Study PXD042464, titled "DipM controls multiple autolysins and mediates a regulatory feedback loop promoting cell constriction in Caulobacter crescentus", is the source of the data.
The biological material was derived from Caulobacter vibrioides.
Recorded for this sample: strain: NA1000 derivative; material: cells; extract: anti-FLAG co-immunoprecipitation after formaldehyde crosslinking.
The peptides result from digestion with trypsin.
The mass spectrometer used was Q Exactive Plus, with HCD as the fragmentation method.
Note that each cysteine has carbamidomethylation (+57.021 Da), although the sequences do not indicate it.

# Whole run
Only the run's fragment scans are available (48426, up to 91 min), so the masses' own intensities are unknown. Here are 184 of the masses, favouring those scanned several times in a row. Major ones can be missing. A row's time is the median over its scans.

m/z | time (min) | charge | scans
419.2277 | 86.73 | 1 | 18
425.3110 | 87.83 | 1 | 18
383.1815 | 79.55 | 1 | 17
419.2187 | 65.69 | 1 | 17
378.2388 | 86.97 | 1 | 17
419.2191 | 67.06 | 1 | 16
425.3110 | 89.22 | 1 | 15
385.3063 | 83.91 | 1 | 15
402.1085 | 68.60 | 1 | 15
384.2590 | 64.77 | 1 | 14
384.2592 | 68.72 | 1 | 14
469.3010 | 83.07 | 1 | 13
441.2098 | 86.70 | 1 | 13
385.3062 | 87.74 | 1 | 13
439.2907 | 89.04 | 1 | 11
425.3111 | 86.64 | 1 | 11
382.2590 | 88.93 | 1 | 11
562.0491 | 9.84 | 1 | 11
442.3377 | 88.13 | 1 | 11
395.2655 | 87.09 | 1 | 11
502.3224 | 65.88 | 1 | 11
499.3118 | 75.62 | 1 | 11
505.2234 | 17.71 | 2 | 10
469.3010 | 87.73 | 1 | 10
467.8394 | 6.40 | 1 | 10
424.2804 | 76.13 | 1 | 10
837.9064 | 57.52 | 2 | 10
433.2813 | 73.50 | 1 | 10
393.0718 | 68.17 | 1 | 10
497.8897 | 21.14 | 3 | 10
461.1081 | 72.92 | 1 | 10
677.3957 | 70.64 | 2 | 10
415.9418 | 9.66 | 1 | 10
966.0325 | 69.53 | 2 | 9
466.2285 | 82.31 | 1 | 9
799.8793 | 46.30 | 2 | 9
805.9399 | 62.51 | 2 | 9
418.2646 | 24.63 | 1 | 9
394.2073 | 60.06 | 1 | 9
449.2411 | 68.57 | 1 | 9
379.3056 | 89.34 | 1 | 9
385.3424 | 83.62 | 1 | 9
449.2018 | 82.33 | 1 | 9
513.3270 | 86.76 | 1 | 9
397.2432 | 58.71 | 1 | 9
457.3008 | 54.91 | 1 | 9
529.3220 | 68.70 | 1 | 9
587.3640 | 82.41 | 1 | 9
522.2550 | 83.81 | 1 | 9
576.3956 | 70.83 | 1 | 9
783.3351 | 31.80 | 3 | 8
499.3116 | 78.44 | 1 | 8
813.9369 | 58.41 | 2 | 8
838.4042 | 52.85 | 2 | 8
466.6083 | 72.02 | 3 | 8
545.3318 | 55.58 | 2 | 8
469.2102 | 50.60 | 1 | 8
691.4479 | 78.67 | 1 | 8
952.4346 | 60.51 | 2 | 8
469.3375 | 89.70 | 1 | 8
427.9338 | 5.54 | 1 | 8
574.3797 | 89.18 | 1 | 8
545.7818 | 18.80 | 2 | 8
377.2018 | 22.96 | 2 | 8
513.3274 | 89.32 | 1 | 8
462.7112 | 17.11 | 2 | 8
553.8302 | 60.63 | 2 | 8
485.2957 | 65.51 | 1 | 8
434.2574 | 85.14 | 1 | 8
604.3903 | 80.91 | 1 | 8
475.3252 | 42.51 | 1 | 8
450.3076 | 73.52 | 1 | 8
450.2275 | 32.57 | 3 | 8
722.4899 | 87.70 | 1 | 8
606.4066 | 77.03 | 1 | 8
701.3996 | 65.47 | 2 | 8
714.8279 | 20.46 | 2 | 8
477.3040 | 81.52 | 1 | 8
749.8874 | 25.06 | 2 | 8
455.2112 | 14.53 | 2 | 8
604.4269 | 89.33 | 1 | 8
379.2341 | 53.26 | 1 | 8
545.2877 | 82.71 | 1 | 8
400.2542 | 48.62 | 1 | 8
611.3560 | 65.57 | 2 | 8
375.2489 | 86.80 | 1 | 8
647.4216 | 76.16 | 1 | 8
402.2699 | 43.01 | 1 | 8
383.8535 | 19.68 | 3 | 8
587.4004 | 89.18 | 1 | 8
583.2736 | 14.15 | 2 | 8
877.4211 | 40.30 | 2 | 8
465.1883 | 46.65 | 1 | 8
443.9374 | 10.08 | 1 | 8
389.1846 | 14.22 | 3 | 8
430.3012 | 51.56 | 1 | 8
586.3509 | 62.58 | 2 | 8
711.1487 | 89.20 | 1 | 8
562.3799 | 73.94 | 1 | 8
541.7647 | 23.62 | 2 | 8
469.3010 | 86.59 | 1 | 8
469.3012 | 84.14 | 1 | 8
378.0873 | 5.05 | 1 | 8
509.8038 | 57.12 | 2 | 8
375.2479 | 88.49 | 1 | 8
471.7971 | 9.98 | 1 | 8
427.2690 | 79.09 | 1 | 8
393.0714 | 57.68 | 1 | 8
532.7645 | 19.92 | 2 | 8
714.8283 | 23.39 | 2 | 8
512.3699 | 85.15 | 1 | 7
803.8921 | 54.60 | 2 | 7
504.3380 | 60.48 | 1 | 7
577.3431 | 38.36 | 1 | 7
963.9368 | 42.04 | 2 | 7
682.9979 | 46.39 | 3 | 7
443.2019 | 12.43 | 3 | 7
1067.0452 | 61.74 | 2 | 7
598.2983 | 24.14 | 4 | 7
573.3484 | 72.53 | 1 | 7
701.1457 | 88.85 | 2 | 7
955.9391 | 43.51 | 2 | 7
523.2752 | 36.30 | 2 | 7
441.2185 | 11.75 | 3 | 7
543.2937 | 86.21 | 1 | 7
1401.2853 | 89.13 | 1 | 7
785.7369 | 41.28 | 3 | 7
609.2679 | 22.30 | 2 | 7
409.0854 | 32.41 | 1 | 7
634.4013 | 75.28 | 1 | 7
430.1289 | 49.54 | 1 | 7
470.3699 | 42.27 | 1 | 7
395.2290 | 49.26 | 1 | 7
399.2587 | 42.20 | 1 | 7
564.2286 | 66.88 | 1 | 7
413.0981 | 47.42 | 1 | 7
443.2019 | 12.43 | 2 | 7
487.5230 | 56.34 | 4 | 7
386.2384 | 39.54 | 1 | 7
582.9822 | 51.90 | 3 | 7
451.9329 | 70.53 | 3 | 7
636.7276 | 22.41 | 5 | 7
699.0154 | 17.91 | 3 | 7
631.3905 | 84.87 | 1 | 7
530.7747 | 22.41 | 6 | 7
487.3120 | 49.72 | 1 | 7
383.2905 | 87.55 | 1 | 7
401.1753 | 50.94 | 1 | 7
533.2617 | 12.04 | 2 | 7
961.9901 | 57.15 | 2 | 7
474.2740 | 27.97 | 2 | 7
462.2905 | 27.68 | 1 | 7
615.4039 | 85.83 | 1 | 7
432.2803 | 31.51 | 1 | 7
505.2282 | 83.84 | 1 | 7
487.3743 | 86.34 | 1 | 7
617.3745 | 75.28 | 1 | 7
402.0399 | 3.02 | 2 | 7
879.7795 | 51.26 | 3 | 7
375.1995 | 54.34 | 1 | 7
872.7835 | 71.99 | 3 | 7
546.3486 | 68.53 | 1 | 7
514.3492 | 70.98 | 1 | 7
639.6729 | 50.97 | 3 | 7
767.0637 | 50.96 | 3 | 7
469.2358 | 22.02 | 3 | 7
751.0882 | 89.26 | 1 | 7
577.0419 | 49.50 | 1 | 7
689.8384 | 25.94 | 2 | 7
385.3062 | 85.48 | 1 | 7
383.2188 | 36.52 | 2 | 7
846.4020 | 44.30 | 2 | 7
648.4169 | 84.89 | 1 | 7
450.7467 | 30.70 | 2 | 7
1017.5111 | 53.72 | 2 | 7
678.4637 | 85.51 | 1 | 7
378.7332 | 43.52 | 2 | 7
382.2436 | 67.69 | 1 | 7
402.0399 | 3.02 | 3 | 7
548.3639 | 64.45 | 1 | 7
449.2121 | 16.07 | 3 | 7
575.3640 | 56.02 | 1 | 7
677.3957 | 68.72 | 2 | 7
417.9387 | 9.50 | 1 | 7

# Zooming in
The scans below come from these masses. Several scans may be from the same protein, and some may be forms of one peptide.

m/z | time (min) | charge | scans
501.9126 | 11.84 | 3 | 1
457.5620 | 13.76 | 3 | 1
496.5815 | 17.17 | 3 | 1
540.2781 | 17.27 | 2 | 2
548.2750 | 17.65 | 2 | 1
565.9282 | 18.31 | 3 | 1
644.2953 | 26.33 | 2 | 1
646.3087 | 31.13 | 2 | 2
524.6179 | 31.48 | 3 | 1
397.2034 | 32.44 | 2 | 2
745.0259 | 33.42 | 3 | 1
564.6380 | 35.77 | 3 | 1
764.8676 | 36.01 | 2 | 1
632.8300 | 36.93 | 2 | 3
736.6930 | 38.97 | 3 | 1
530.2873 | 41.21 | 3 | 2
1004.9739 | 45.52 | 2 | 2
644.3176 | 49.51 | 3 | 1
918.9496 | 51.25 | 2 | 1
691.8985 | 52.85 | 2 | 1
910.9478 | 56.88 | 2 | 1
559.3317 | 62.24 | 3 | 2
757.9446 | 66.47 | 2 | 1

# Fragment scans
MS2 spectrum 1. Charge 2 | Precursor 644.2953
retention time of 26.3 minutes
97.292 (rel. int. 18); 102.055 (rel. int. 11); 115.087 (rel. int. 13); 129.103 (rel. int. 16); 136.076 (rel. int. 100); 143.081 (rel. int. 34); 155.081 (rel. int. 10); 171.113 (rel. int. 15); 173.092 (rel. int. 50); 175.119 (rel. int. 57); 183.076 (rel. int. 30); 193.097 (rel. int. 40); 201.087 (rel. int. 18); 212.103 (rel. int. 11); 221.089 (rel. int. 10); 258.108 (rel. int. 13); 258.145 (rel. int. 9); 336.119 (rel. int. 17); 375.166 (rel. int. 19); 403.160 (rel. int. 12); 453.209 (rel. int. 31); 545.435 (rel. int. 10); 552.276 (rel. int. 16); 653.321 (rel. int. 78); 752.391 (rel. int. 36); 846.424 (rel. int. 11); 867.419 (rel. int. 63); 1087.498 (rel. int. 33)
Call: EAGYDVTVYDR - 0.99
From: Glutamate synthase (NADPH) small chain GltD (gltD, A0A0H3CCY2)
Peak annotations: 102.055 a1, 136.076 imm(Y), 173.092 a2, 175.119 y1, 183.076 b2-H2O, 201.087 b2, 258.108 b3, 336.119 internal-GYD, 403.160 b4-H2O, 453.209 y3, 552.276 y4, 653.321 y5, 752.391 y6, 867.419 y7, 1087.498 y9

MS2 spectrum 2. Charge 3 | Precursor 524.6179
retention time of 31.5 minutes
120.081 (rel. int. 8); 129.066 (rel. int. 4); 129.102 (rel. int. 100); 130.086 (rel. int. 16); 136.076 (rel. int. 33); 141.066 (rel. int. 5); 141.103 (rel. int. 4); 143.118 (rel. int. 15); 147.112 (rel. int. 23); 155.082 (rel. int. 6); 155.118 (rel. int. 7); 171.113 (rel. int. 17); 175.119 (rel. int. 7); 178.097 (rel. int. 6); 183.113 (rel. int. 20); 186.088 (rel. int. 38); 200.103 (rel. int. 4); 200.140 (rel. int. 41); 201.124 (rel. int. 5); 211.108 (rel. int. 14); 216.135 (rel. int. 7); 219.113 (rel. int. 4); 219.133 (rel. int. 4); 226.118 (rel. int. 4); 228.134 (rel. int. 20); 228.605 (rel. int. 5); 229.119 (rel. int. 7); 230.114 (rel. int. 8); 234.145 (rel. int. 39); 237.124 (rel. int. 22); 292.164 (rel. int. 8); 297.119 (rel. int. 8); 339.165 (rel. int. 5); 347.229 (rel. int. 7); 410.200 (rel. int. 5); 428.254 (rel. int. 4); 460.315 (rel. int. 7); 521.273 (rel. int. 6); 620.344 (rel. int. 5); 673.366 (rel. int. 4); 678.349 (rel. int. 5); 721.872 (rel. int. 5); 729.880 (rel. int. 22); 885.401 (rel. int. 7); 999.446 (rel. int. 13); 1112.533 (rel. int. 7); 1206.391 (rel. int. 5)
Call: LNEQIRDAGDILSK - 0.90
From: diguanylate cyclase (dgcB, A0A0H3CAN8)
Peak annotations: 129.102 y1-H2O, 130.086 y1-NH3, 147.112 y1, 200.140 a2, 211.108 b2-NH3, 216.135 y2-H2O, 228.134 b2, 234.145 y2, 339.165 b3-H2O, 347.229 y3, 460.315 y4, 729.880 y13++, 1112.533 b10

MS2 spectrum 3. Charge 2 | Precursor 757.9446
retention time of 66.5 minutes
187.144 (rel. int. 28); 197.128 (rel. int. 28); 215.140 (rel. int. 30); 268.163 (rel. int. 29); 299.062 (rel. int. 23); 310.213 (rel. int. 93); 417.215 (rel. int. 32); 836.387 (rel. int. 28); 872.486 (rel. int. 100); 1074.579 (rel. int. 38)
Call: ITLLTTPPFEALAK - 0.60
From: ADP-heptose--LPS heptosyltransferase (CCNA_01103, A0A0H3C7B3), if the peptide is right
Peak annotations: 187.144 a2, 197.128 b2-H2O, 215.140 b2, 310.213 b3-H2O, 872.486 y8, 1074.579 y10

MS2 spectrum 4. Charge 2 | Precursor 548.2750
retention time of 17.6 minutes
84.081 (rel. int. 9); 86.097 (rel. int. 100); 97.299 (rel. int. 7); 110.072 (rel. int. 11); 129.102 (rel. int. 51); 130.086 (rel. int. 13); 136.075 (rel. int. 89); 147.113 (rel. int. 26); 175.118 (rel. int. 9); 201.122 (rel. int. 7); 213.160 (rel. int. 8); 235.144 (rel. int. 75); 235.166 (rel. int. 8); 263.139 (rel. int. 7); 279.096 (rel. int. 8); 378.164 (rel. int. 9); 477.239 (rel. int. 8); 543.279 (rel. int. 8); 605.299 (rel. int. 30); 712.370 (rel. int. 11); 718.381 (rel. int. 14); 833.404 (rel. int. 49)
Call: VYDLQTNSR - 0.99
From: ADP-heptose--LPS heptosyltransferase (CCNA_01103, A0A0H3C7B3)
Peak annotations: 86.097 imm(L/I), 136.075 imm(Y), 175.118 y1, 235.144 a2, 263.139 b2, 279.096 internal-YD, 378.164 b3, 477.239 y4, 605.299 y5, 718.381 y6, 833.404 y7

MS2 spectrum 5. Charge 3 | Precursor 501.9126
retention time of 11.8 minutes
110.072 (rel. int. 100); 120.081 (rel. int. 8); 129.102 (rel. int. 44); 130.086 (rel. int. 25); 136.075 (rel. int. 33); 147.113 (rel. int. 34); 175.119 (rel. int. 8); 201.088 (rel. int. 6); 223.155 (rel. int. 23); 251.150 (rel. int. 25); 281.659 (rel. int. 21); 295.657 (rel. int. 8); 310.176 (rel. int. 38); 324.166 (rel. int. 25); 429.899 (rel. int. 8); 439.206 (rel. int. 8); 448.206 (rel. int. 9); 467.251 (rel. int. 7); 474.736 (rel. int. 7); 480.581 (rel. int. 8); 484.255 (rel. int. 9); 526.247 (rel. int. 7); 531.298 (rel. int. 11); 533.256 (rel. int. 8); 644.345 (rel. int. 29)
Call: HLTTHGM[+15.9949]TVAEYK - 0.99
From: ROS/MUCR transcriptional regulator MucR1 (mucR1, A0A0H3C569)
Peak annotations: 110.072 imm(H), 129.102 y1-H2O, 130.086 y1-NH3, 136.075 imm(Y), 147.113 y1, 201.088 internal-AE, 223.155 a2, 251.150 b2, 295.657 b5++, 310.176 y2, 324.166 b6++, 439.206 b8-H2O++, 448.206 b8++, 480.581 p-CH4SO+++, 526.247 y9++, 533.256 b10++

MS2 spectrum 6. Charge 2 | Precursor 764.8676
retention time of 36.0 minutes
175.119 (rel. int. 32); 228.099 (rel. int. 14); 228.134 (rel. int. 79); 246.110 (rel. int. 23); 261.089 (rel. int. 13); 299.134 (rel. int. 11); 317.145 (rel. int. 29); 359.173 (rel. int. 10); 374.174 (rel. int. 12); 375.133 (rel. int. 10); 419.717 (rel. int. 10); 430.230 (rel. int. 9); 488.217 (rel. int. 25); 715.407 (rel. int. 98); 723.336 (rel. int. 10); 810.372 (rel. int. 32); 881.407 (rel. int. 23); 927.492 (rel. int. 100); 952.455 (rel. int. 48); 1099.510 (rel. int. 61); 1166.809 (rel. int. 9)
Call: SSAALFAASYEAGQR - 0.90
From: Methyl-accepting chemotaxis protein (CCNA_02935, A0A0H3CDH1)
Peak annotations: 175.119 y1, 228.099 b3-H2O, 246.110 b3, 299.134 b4-H2O, 317.145 b4, 430.230 b5, 723.336 y6, 810.372 y7, 881.407 y8, 952.455 y9, 1099.510 y10

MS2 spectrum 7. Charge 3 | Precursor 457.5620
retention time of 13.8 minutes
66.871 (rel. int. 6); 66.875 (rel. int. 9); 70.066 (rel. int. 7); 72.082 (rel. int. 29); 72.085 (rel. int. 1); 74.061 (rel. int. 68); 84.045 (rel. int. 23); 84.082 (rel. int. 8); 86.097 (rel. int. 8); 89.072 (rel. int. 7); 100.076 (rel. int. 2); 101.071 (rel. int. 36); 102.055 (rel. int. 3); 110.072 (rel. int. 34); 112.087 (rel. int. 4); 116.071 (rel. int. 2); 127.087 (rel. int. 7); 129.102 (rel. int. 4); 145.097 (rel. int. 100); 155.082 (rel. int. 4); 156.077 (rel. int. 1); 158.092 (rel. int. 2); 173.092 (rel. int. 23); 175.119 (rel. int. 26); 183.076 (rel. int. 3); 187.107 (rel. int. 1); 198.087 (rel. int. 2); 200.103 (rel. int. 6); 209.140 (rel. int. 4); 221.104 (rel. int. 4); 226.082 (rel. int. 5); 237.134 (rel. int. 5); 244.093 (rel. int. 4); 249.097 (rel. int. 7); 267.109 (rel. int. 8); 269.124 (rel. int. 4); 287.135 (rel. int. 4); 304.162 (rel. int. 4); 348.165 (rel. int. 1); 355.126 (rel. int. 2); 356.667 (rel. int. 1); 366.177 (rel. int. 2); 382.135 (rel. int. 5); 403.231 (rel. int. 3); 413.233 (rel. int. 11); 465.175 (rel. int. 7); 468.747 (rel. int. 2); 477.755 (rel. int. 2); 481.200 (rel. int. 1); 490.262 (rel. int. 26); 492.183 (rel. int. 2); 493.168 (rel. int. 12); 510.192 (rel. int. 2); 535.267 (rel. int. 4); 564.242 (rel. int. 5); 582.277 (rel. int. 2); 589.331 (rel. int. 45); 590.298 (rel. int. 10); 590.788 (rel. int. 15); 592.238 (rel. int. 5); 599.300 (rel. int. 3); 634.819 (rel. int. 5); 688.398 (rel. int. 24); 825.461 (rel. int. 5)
Call: unidentified
Some peaks fit a peptide that may have been co-isolated: TAQDEHVVSVER (3+), giving 173.092 b2, 175.119 y1, 304.162 y2, 403.231 y3, 490.262 y4, 589.331 y5, 688.398 y6, 825.461 y7

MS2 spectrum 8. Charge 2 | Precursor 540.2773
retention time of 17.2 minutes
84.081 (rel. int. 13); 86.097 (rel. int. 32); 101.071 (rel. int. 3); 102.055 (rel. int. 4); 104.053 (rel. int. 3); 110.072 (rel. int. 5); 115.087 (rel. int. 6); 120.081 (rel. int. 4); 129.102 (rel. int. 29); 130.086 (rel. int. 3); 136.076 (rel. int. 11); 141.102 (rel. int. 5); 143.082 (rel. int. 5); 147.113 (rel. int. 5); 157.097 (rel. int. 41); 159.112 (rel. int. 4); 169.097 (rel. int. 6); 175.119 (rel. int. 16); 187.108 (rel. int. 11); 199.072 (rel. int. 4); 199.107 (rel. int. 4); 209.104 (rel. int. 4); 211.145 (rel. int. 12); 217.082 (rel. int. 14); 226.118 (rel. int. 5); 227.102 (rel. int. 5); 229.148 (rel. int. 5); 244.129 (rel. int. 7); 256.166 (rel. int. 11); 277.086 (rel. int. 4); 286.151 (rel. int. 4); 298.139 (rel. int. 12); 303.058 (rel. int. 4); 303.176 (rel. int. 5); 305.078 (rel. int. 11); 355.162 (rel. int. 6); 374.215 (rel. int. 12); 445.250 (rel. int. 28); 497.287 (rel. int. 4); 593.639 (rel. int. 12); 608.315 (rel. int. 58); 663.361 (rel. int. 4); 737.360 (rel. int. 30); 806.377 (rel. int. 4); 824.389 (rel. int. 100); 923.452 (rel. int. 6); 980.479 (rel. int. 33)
Call: VGVSEYAAQR - 0.99
From: Phosphonates import ATP-binding protein PhnC (phnC, Q9AB70)
Peak annotations: 101.071 imm(Q), 102.055 imm(E), 115.087 internal-AA-CO, 129.102 a2, 136.076 imm(Y), 143.082 internal-AA, 157.097 b2, 159.112 internal-VS-CO, 169.097 internal-VS-H2O, 175.119 y1, 187.108 internal-VS, 199.072 internal-SE-H2O, 217.082 internal-SE, 226.118 internal-GVS-H2O, 244.129 internal-GVS, 256.166 b3, 286.151 y2-NH3, 303.176 y2, 374.215 y3, 445.250 y4, 608.315 y5, 737.360 y6, 806.377 y7-H2O, 824.389 y7, 923.452 y8, 980.479 y9

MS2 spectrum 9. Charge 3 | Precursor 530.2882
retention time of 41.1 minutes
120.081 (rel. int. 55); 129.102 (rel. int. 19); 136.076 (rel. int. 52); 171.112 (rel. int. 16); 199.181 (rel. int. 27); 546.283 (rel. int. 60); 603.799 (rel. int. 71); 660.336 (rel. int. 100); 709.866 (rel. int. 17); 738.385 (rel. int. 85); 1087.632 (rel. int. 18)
Call: LGVLDSEVISMNRR - 0.90
From: RNA polymerase sigma factor RpoH (rpoH, B8H3C3)
Peak annotations: 171.112 b2, 546.283 y9++, 603.799 y10++, 660.336 y11++, 709.866 y12++, 738.385 y13++

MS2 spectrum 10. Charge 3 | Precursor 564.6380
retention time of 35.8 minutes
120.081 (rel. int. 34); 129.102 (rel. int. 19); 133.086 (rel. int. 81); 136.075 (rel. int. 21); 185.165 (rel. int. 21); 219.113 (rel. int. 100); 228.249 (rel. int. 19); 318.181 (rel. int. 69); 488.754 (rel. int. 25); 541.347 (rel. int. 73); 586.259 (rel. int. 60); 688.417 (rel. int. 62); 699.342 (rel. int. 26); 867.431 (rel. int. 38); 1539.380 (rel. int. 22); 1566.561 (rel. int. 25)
Call: RADDQLPAHFGVLPR - 0.90
From: Conserved hypothetical cytosolic protein (CCNA_01109, A0A0H3C8N6)
Peak annotations: 120.081 imm(F), 541.347 y5, 586.259 b5, 688.417 y6, 699.342 b6, 867.431 b8

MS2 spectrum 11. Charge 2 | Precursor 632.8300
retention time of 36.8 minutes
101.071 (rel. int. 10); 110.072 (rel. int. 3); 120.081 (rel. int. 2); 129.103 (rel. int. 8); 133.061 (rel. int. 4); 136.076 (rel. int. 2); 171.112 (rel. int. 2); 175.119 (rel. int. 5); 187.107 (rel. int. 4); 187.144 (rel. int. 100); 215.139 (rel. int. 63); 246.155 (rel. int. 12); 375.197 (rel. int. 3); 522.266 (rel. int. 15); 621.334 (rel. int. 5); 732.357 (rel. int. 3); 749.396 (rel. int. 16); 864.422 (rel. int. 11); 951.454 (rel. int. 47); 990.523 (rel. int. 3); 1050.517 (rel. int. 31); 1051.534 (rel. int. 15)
Call: TLVSDQVFEAR - 0.99
From: Membrane lipoprotein (CCNA_02406, A0A0H3CAD4)
Peak annotations: 101.071 imm(Q), 120.081 imm(F), 175.119 y1, 187.107 internal-VS, 187.144 a2, 215.139 b2, 246.155 y2, 375.197 y3, 522.266 y4, 621.334 y5, 732.357 y6-NH3, 749.396 y6, 864.422 y7, 951.454 y8, 1050.517 y9

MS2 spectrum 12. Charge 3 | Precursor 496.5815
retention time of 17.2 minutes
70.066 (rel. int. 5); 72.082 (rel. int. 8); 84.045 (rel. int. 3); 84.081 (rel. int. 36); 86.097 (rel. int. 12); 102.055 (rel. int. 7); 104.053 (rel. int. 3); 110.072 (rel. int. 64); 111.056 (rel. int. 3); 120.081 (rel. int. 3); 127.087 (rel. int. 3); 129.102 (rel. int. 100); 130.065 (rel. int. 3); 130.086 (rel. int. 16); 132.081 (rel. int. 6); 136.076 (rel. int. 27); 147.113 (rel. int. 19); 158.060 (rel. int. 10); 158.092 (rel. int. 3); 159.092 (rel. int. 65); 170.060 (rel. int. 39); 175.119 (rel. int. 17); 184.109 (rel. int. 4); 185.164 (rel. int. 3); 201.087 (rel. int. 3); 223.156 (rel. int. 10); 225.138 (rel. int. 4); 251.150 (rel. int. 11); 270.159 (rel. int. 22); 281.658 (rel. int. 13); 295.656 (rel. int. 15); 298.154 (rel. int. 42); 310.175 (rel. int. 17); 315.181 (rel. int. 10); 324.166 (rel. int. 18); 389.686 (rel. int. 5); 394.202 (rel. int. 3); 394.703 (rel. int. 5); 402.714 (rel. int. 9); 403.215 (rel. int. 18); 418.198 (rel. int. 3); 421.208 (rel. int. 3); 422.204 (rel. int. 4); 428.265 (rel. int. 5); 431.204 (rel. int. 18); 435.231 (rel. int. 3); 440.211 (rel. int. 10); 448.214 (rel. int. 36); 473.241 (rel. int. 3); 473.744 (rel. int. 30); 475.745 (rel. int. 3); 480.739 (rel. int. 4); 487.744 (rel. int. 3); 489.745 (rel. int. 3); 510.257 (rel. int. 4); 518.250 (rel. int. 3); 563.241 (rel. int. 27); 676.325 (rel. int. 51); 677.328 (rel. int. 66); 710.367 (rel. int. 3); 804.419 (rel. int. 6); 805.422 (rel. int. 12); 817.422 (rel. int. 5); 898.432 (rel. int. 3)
Relative to scan 5, this peptide measures about 15.99 Da lighter. Recurring here: that scan's b2, b5++, b6++, y1 and y2. Moved by the same mass, divided by the ion's charge: that scan's b8++ to 440.211, y9++ to 518.250.
Call: HLTTHGMTVAEYK - 0.99
From: ROS/MUCR transcriptional regulator MucR1 (mucR1, A0A0H3C569)
Peak annotations: 72.082 imm(V), 84.045 imm(E-H2O), 84.081 imm(K-NH3), 86.097 imm(L/I), 102.055 imm(E), 104.053 imm(M), 110.072 imm(H), 129.102 y1-H2O, 130.086 y1-NH3, 136.076 imm(Y), 147.113 y1, 223.156 a2, 251.150 b2, 295.656 b5++, 310.175 y2, 324.166 b6++, 389.686 b7++, 421.208 y7++, 431.204 b8-H2O++, 435.231 b4-H2O, 440.211 b8++, 480.739 b9-H2O++, 489.745 b9++, 510.257 y4, 518.250 y9++, 710.367 y6, 898.432 y8
Likely co-fragmented peptide: WKIDGSER (2+), giving 175.119 y1, 315.181 b2, 428.265 b3, 448.214 y4, 563.241 y5, 676.325 y6, 804.419 y7

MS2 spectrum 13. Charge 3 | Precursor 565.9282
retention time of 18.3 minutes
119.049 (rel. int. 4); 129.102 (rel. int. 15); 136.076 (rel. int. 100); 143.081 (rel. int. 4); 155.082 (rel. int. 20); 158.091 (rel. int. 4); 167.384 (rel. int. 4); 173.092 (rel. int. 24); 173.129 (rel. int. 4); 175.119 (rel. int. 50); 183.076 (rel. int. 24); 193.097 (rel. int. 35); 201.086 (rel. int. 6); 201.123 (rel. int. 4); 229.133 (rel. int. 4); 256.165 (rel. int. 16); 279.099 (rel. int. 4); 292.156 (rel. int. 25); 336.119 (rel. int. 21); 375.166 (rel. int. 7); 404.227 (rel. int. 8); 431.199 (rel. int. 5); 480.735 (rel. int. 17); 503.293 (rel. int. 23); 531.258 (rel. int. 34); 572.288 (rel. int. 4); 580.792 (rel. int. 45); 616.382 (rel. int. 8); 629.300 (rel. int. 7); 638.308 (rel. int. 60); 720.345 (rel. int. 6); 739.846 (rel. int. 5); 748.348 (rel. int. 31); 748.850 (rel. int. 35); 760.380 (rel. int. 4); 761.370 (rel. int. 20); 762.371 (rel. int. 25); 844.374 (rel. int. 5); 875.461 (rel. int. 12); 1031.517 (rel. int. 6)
Call: EAGYDVTVYDRHDR - 0.99
From: Glutamate synthase (NADPH) small chain GltD (gltD, A0A0H3CCY2)
Peak annotations: 136.076 imm(Y), 158.091 y1-NH3, 173.092 a2, 173.129 internal-VT-CO, 175.119 y1, 183.076 b2-H2O, 201.086 b2, 201.123 internal-VT, 279.099 internal-YD, 292.156 y4++, 336.119 internal-GYD, 431.199 y6++, 480.735 y7++, 531.258 y8++, 580.792 y9++, 629.300 y10-H2O++, 638.308 y10++, 748.348 y12++, 748.850 y12++ 13C, 844.374 y6-NH3

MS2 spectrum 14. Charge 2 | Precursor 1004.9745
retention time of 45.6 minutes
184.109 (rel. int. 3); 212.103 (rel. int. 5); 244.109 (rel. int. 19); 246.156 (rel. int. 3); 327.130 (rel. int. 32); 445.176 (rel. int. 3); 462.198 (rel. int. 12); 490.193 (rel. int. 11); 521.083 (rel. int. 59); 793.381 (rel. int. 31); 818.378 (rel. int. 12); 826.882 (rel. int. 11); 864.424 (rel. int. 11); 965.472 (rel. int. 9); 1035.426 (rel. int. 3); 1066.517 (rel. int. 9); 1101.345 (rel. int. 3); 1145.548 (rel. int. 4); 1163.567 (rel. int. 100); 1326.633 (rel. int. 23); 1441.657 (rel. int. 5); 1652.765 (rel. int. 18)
Call: WGLPNDYPTTAPAYSEAR - 0.99
From: ROS/MUCR transcriptional regulator MucR1 (mucR1, A0A0H3C569)
Peak annotations: 184.109 internal-PN-CO, 212.103 internal-PN, 244.109 b2, 246.156 y2, 327.130 internal-PND, 490.193 internal-PNDY, 793.381 y7, 818.378 y15-NH3++, 826.882 y15++, 864.424 y8, 965.472 y9, 1066.517 y10, 1163.567 y11, 1326.633 y12, 1441.657 y13, 1652.765 y15

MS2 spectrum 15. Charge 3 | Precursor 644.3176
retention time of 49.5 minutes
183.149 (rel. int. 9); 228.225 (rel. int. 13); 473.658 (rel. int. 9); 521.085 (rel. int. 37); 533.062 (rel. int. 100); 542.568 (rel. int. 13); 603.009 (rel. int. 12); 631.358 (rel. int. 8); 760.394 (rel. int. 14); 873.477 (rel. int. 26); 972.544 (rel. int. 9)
Call: VDDASDADVAVLENQLTR - 0.60
From: Gluconate kinase (CCNA_00968, A0A0H3C6T3), if the peptide is right
Peak annotations: 631.358 y5, 760.394 y6, 873.477 y7, 972.544 y8

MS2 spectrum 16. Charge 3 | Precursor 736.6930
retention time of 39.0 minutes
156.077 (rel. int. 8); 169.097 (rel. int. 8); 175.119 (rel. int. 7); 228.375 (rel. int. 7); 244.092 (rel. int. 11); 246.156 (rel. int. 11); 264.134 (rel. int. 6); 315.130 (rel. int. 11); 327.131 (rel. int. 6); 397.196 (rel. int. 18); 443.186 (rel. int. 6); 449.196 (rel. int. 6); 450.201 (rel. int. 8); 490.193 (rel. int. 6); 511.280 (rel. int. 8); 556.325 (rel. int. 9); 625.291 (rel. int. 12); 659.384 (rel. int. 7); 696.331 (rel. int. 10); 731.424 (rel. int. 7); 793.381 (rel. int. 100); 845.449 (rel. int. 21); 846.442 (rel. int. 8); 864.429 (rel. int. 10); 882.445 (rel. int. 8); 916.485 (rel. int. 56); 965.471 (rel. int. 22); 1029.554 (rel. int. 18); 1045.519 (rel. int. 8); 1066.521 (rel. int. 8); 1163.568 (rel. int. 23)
Relative to scan 14, the neutral mass is about 199.12 Da heavier. Shared peaks include that scan's y2, y7, y8, y9, y10 and y11.
Call: AKWGLPNDYPTTAPAYSEAR - 0.99
From: ROS/MUCR transcriptional regulator MucR1 (mucR1, A0A0H3C569)
Peak annotations: 169.097 internal-AP, 175.119 y1, 246.156 y2, 327.131 internal-PND, 397.196 y7++, 490.193 internal-PNDY, 556.325 b5, 625.291 y5, 696.331 y6, 793.381 y7, 864.429 y8, 882.445 b8, 965.471 y9, 1045.519 b9, 1066.521 y10, 1163.568 y11

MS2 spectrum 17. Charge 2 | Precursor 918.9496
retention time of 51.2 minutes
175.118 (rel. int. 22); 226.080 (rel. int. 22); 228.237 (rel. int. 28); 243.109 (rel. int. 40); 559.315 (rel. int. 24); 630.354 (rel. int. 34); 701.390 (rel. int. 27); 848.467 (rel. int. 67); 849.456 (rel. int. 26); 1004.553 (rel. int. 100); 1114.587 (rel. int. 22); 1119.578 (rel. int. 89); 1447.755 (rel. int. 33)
Call: NQM[+15.9949]TNLDGVFAAGDIVR - 0.99
From: Glutamate synthase (NADPH) small chain GltD (gltD, A0A0H3CCY2)
Peak annotations: 175.118 y1, 226.080 b2-NH3, 243.109 b2, 559.315 y5, 630.354 y6, 701.390 y7, 848.467 y8, 1004.553 y10, 1119.578 y11, 1447.755 y14

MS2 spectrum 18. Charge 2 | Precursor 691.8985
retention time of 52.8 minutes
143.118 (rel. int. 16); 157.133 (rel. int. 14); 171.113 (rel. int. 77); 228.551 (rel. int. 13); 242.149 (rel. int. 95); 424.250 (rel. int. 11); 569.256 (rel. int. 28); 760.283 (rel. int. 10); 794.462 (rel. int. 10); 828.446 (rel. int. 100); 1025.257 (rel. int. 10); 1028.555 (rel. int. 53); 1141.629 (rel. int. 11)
Call: VAAISLPENLDLK - 0.90
From: STAS domain protein (CCNA_00440, A0A0H3C3R0)
Peak annotations: 143.118 a2, 171.113 b2, 242.149 b3, 424.250 b5-H2O, 569.256 internal-PENLD, 828.446 y7, 1028.555 y9, 1141.629 y10

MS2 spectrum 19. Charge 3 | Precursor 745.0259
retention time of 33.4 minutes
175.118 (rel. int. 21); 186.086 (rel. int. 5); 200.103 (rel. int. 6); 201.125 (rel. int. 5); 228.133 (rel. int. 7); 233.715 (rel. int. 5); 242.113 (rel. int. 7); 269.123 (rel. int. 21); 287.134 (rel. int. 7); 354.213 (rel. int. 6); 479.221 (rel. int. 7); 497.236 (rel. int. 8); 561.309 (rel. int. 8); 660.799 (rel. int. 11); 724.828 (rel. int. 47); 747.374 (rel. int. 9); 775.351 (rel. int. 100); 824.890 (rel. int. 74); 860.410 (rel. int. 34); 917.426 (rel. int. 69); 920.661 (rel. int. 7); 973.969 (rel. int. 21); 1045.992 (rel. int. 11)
Call: AAGSLNAVTGAMGGAAADADETRR - 0.99
From: Methyl-accepting chemotaxis protein (CCNA_02935, A0A0H3CDH1)
Peak annotations: 175.118 y1, 186.086 internal-NA, 200.103 b3, 201.125 internal-SL, 228.133 internal-LN, 269.123 b4-H2O, 287.134 b4, 497.236 b6-NH3, 561.309 y4, 660.799 y13++, 724.828 y15++, 747.374 y6, 775.351 y16++, 824.890 y17++, 860.410 y18++, 917.426 y19++, 973.969 y20++, 1045.992 y22++

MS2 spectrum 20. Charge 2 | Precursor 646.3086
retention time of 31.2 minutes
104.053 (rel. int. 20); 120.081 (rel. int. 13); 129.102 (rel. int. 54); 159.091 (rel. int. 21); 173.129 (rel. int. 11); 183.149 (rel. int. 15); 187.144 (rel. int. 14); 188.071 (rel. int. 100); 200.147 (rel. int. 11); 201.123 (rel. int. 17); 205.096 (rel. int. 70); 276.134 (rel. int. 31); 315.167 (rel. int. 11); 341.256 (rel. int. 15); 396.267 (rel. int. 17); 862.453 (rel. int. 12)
Call: KEGDWLCVER - 0.60
From: Uncharacterized protein (CCNA_02816, A0A0H3CA23), if the peptide is right
Peak annotations: 159.091 imm(W), 315.167 b3

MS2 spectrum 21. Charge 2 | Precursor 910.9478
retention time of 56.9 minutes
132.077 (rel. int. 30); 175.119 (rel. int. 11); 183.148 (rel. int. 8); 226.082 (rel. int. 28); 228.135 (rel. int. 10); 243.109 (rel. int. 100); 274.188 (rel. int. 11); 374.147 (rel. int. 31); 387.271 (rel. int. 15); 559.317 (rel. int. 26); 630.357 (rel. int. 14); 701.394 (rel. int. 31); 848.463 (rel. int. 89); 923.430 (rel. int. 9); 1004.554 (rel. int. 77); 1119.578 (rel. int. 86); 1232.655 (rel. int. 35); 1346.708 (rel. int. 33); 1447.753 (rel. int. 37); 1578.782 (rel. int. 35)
Compared with scan 17, the neutral mass is about 16.00 Da lighter. Shared peaks include scan 17's y1, y5, y6, y7, y8, y10, y11 and y14.
Call: NQMTNLDGVFAAGDIVR - 0.99
From: Glutamate synthase (NADPH) small chain GltD (gltD, A0A0H3CCY2)
Peak annotations: 175.119 y1, 226.082 b2-NH3, 228.135 internal-NL, 243.109 b2, 274.188 y2, 374.147 b3, 387.271 y3, 559.317 y5, 630.357 y6, 701.394 y7, 848.463 y8, 1004.554 y10, 1119.578 y11, 1232.655 y12, 1346.708 y13, 1447.753 y14, 1578.782 y15

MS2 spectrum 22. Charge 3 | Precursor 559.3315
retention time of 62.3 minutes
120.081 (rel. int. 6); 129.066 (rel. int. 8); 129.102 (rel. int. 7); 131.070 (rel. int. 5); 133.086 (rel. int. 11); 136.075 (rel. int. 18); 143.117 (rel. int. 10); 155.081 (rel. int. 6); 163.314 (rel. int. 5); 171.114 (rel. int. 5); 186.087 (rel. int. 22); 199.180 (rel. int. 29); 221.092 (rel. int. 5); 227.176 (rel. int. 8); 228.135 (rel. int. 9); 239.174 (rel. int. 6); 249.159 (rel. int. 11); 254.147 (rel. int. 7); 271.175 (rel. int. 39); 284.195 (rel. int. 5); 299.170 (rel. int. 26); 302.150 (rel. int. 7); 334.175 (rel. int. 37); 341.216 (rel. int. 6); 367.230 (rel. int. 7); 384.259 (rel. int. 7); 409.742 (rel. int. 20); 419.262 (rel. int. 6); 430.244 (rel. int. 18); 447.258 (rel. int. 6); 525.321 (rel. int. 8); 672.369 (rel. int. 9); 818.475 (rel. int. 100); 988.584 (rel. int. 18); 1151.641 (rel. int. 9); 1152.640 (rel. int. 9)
Call: AGGLLIYGIPGFKLEK - 0.90
From: Glutamate synthase (NADPH) small chain GltD (gltD, A0A0H3CCY2)
Peak annotations: 120.081 imm(F), 129.066 b2, 129.102 y1-H2O, 136.075 imm(Y), 143.117 internal-GL-CO, 155.081 internal-PG, 171.114 internal-GL, 186.087 b3, 199.180 internal-LL-CO, 221.092 internal-YG, 227.176 internal-LL, 228.135 internal-GGL, 271.175 a4, 284.195 internal-GLL, 299.170 b4, 302.150 internal-PGF, 334.175 internal-IYG, 341.216 internal-GGLL, 409.742 y7++, 430.244 internal-PGFK, 447.258 internal-LIYG, 672.369 internal-PGFKLE, 818.475 y7, 988.584 y9, 1151.641 y10, 1152.640 y10 13C

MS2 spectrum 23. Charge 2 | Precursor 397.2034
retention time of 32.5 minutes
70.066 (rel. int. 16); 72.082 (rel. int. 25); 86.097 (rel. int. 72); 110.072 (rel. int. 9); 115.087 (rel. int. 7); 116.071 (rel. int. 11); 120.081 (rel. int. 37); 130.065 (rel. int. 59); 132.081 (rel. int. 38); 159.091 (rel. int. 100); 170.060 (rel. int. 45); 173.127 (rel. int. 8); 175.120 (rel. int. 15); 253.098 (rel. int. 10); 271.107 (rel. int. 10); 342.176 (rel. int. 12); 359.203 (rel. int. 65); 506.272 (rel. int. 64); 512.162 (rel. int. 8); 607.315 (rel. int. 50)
Call: no reliable match

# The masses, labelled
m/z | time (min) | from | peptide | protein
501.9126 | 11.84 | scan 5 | HLTTHGM[+15.9949]TVAEYK | mucR1
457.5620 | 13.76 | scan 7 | unassigned | -
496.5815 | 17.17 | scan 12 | HLTTHGMTVAEYK | mucR1
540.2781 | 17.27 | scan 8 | VGVSEYAAQR | phnC
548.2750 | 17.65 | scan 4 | VYDLQTNSR | ADP-heptose--LPS heptosyltransferase (A0A0H3C7B3)
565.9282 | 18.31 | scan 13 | EAGYDVTVYDRHDR | gltD
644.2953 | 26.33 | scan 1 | EAGYDVTVYDR | gltD
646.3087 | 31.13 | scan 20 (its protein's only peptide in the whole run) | KEGDWLCVER (uncertain) | Uncharacterized protein (A0A0H3CA23), if the peptide is right (rests on one peptide)
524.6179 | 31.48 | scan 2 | LNEQIRDAGDILSK | dgcB
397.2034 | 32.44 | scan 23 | unassigned | -
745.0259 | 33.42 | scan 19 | AAGSLNAVTGAMGGAAADADETRR | Methyl-accepting chemotaxis protein (A0A0H3CDH1)
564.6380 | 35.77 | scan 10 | RADDQLPAHFGVLPR | Conserved hypothetical cytosolic protein (A0A0H3C8N6)
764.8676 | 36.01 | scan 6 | SSAALFAASYEAGQR | Methyl-accepting chemotaxis protein (A0A0H3CDH1)
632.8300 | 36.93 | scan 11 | TLVSDQVFEAR | Membrane lipoprotein (A0A0H3CAD4)
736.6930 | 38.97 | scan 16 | AKWGLPNDYPTTAPAYSEAR | mucR1
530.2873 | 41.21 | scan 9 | LGVLDSEVISMNRR | rpoH
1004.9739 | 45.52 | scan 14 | WGLPNDYPTTAPAYSEAR | mucR1
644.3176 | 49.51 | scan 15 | VDDASDADVAVLENQLTR (uncertain) | Gluconate kinase (A0A0H3C6T3), if the peptide is right
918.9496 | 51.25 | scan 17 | NQM[+15.9949]TNLDGVFAAGDIVR | gltD
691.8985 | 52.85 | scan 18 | VAAISLPENLDLK | STAS domain protein (A0A0H3C3R0)
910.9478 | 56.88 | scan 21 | NQMTNLDGVFAAGDIVR | gltD
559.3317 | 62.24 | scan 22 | AGGLLIYGIPGFKLEK | gltD
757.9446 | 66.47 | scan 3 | ITLLTTPPFEALAK (uncertain) | ADP-heptose--LPS heptosyltransferase (A0A0H3C7B3), if the peptide is right

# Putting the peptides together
- Scans 1, 13, 17, 21 and 22: 4 peptides of Glutamate synthase (NADPH) small chain GltD (gltD, A0A0H3CCY2). These scans cover residues 168-197 and 430-446 of its 481 residues.
- Scans 5, 12, 14 and 16: 3 peptides of ROS/MUCR transcriptional regulator MucR1 (mucR1, A0A0H3C569). These scans cover residues 86-118 of its 142 residues.
- Scans 6 and 19: 2 peptides of Methyl-accepting chemotaxis protein (CCNA_02935, A0A0H3CDH1). These scans cover residues 75-89 and 516-539 of its 737 residues.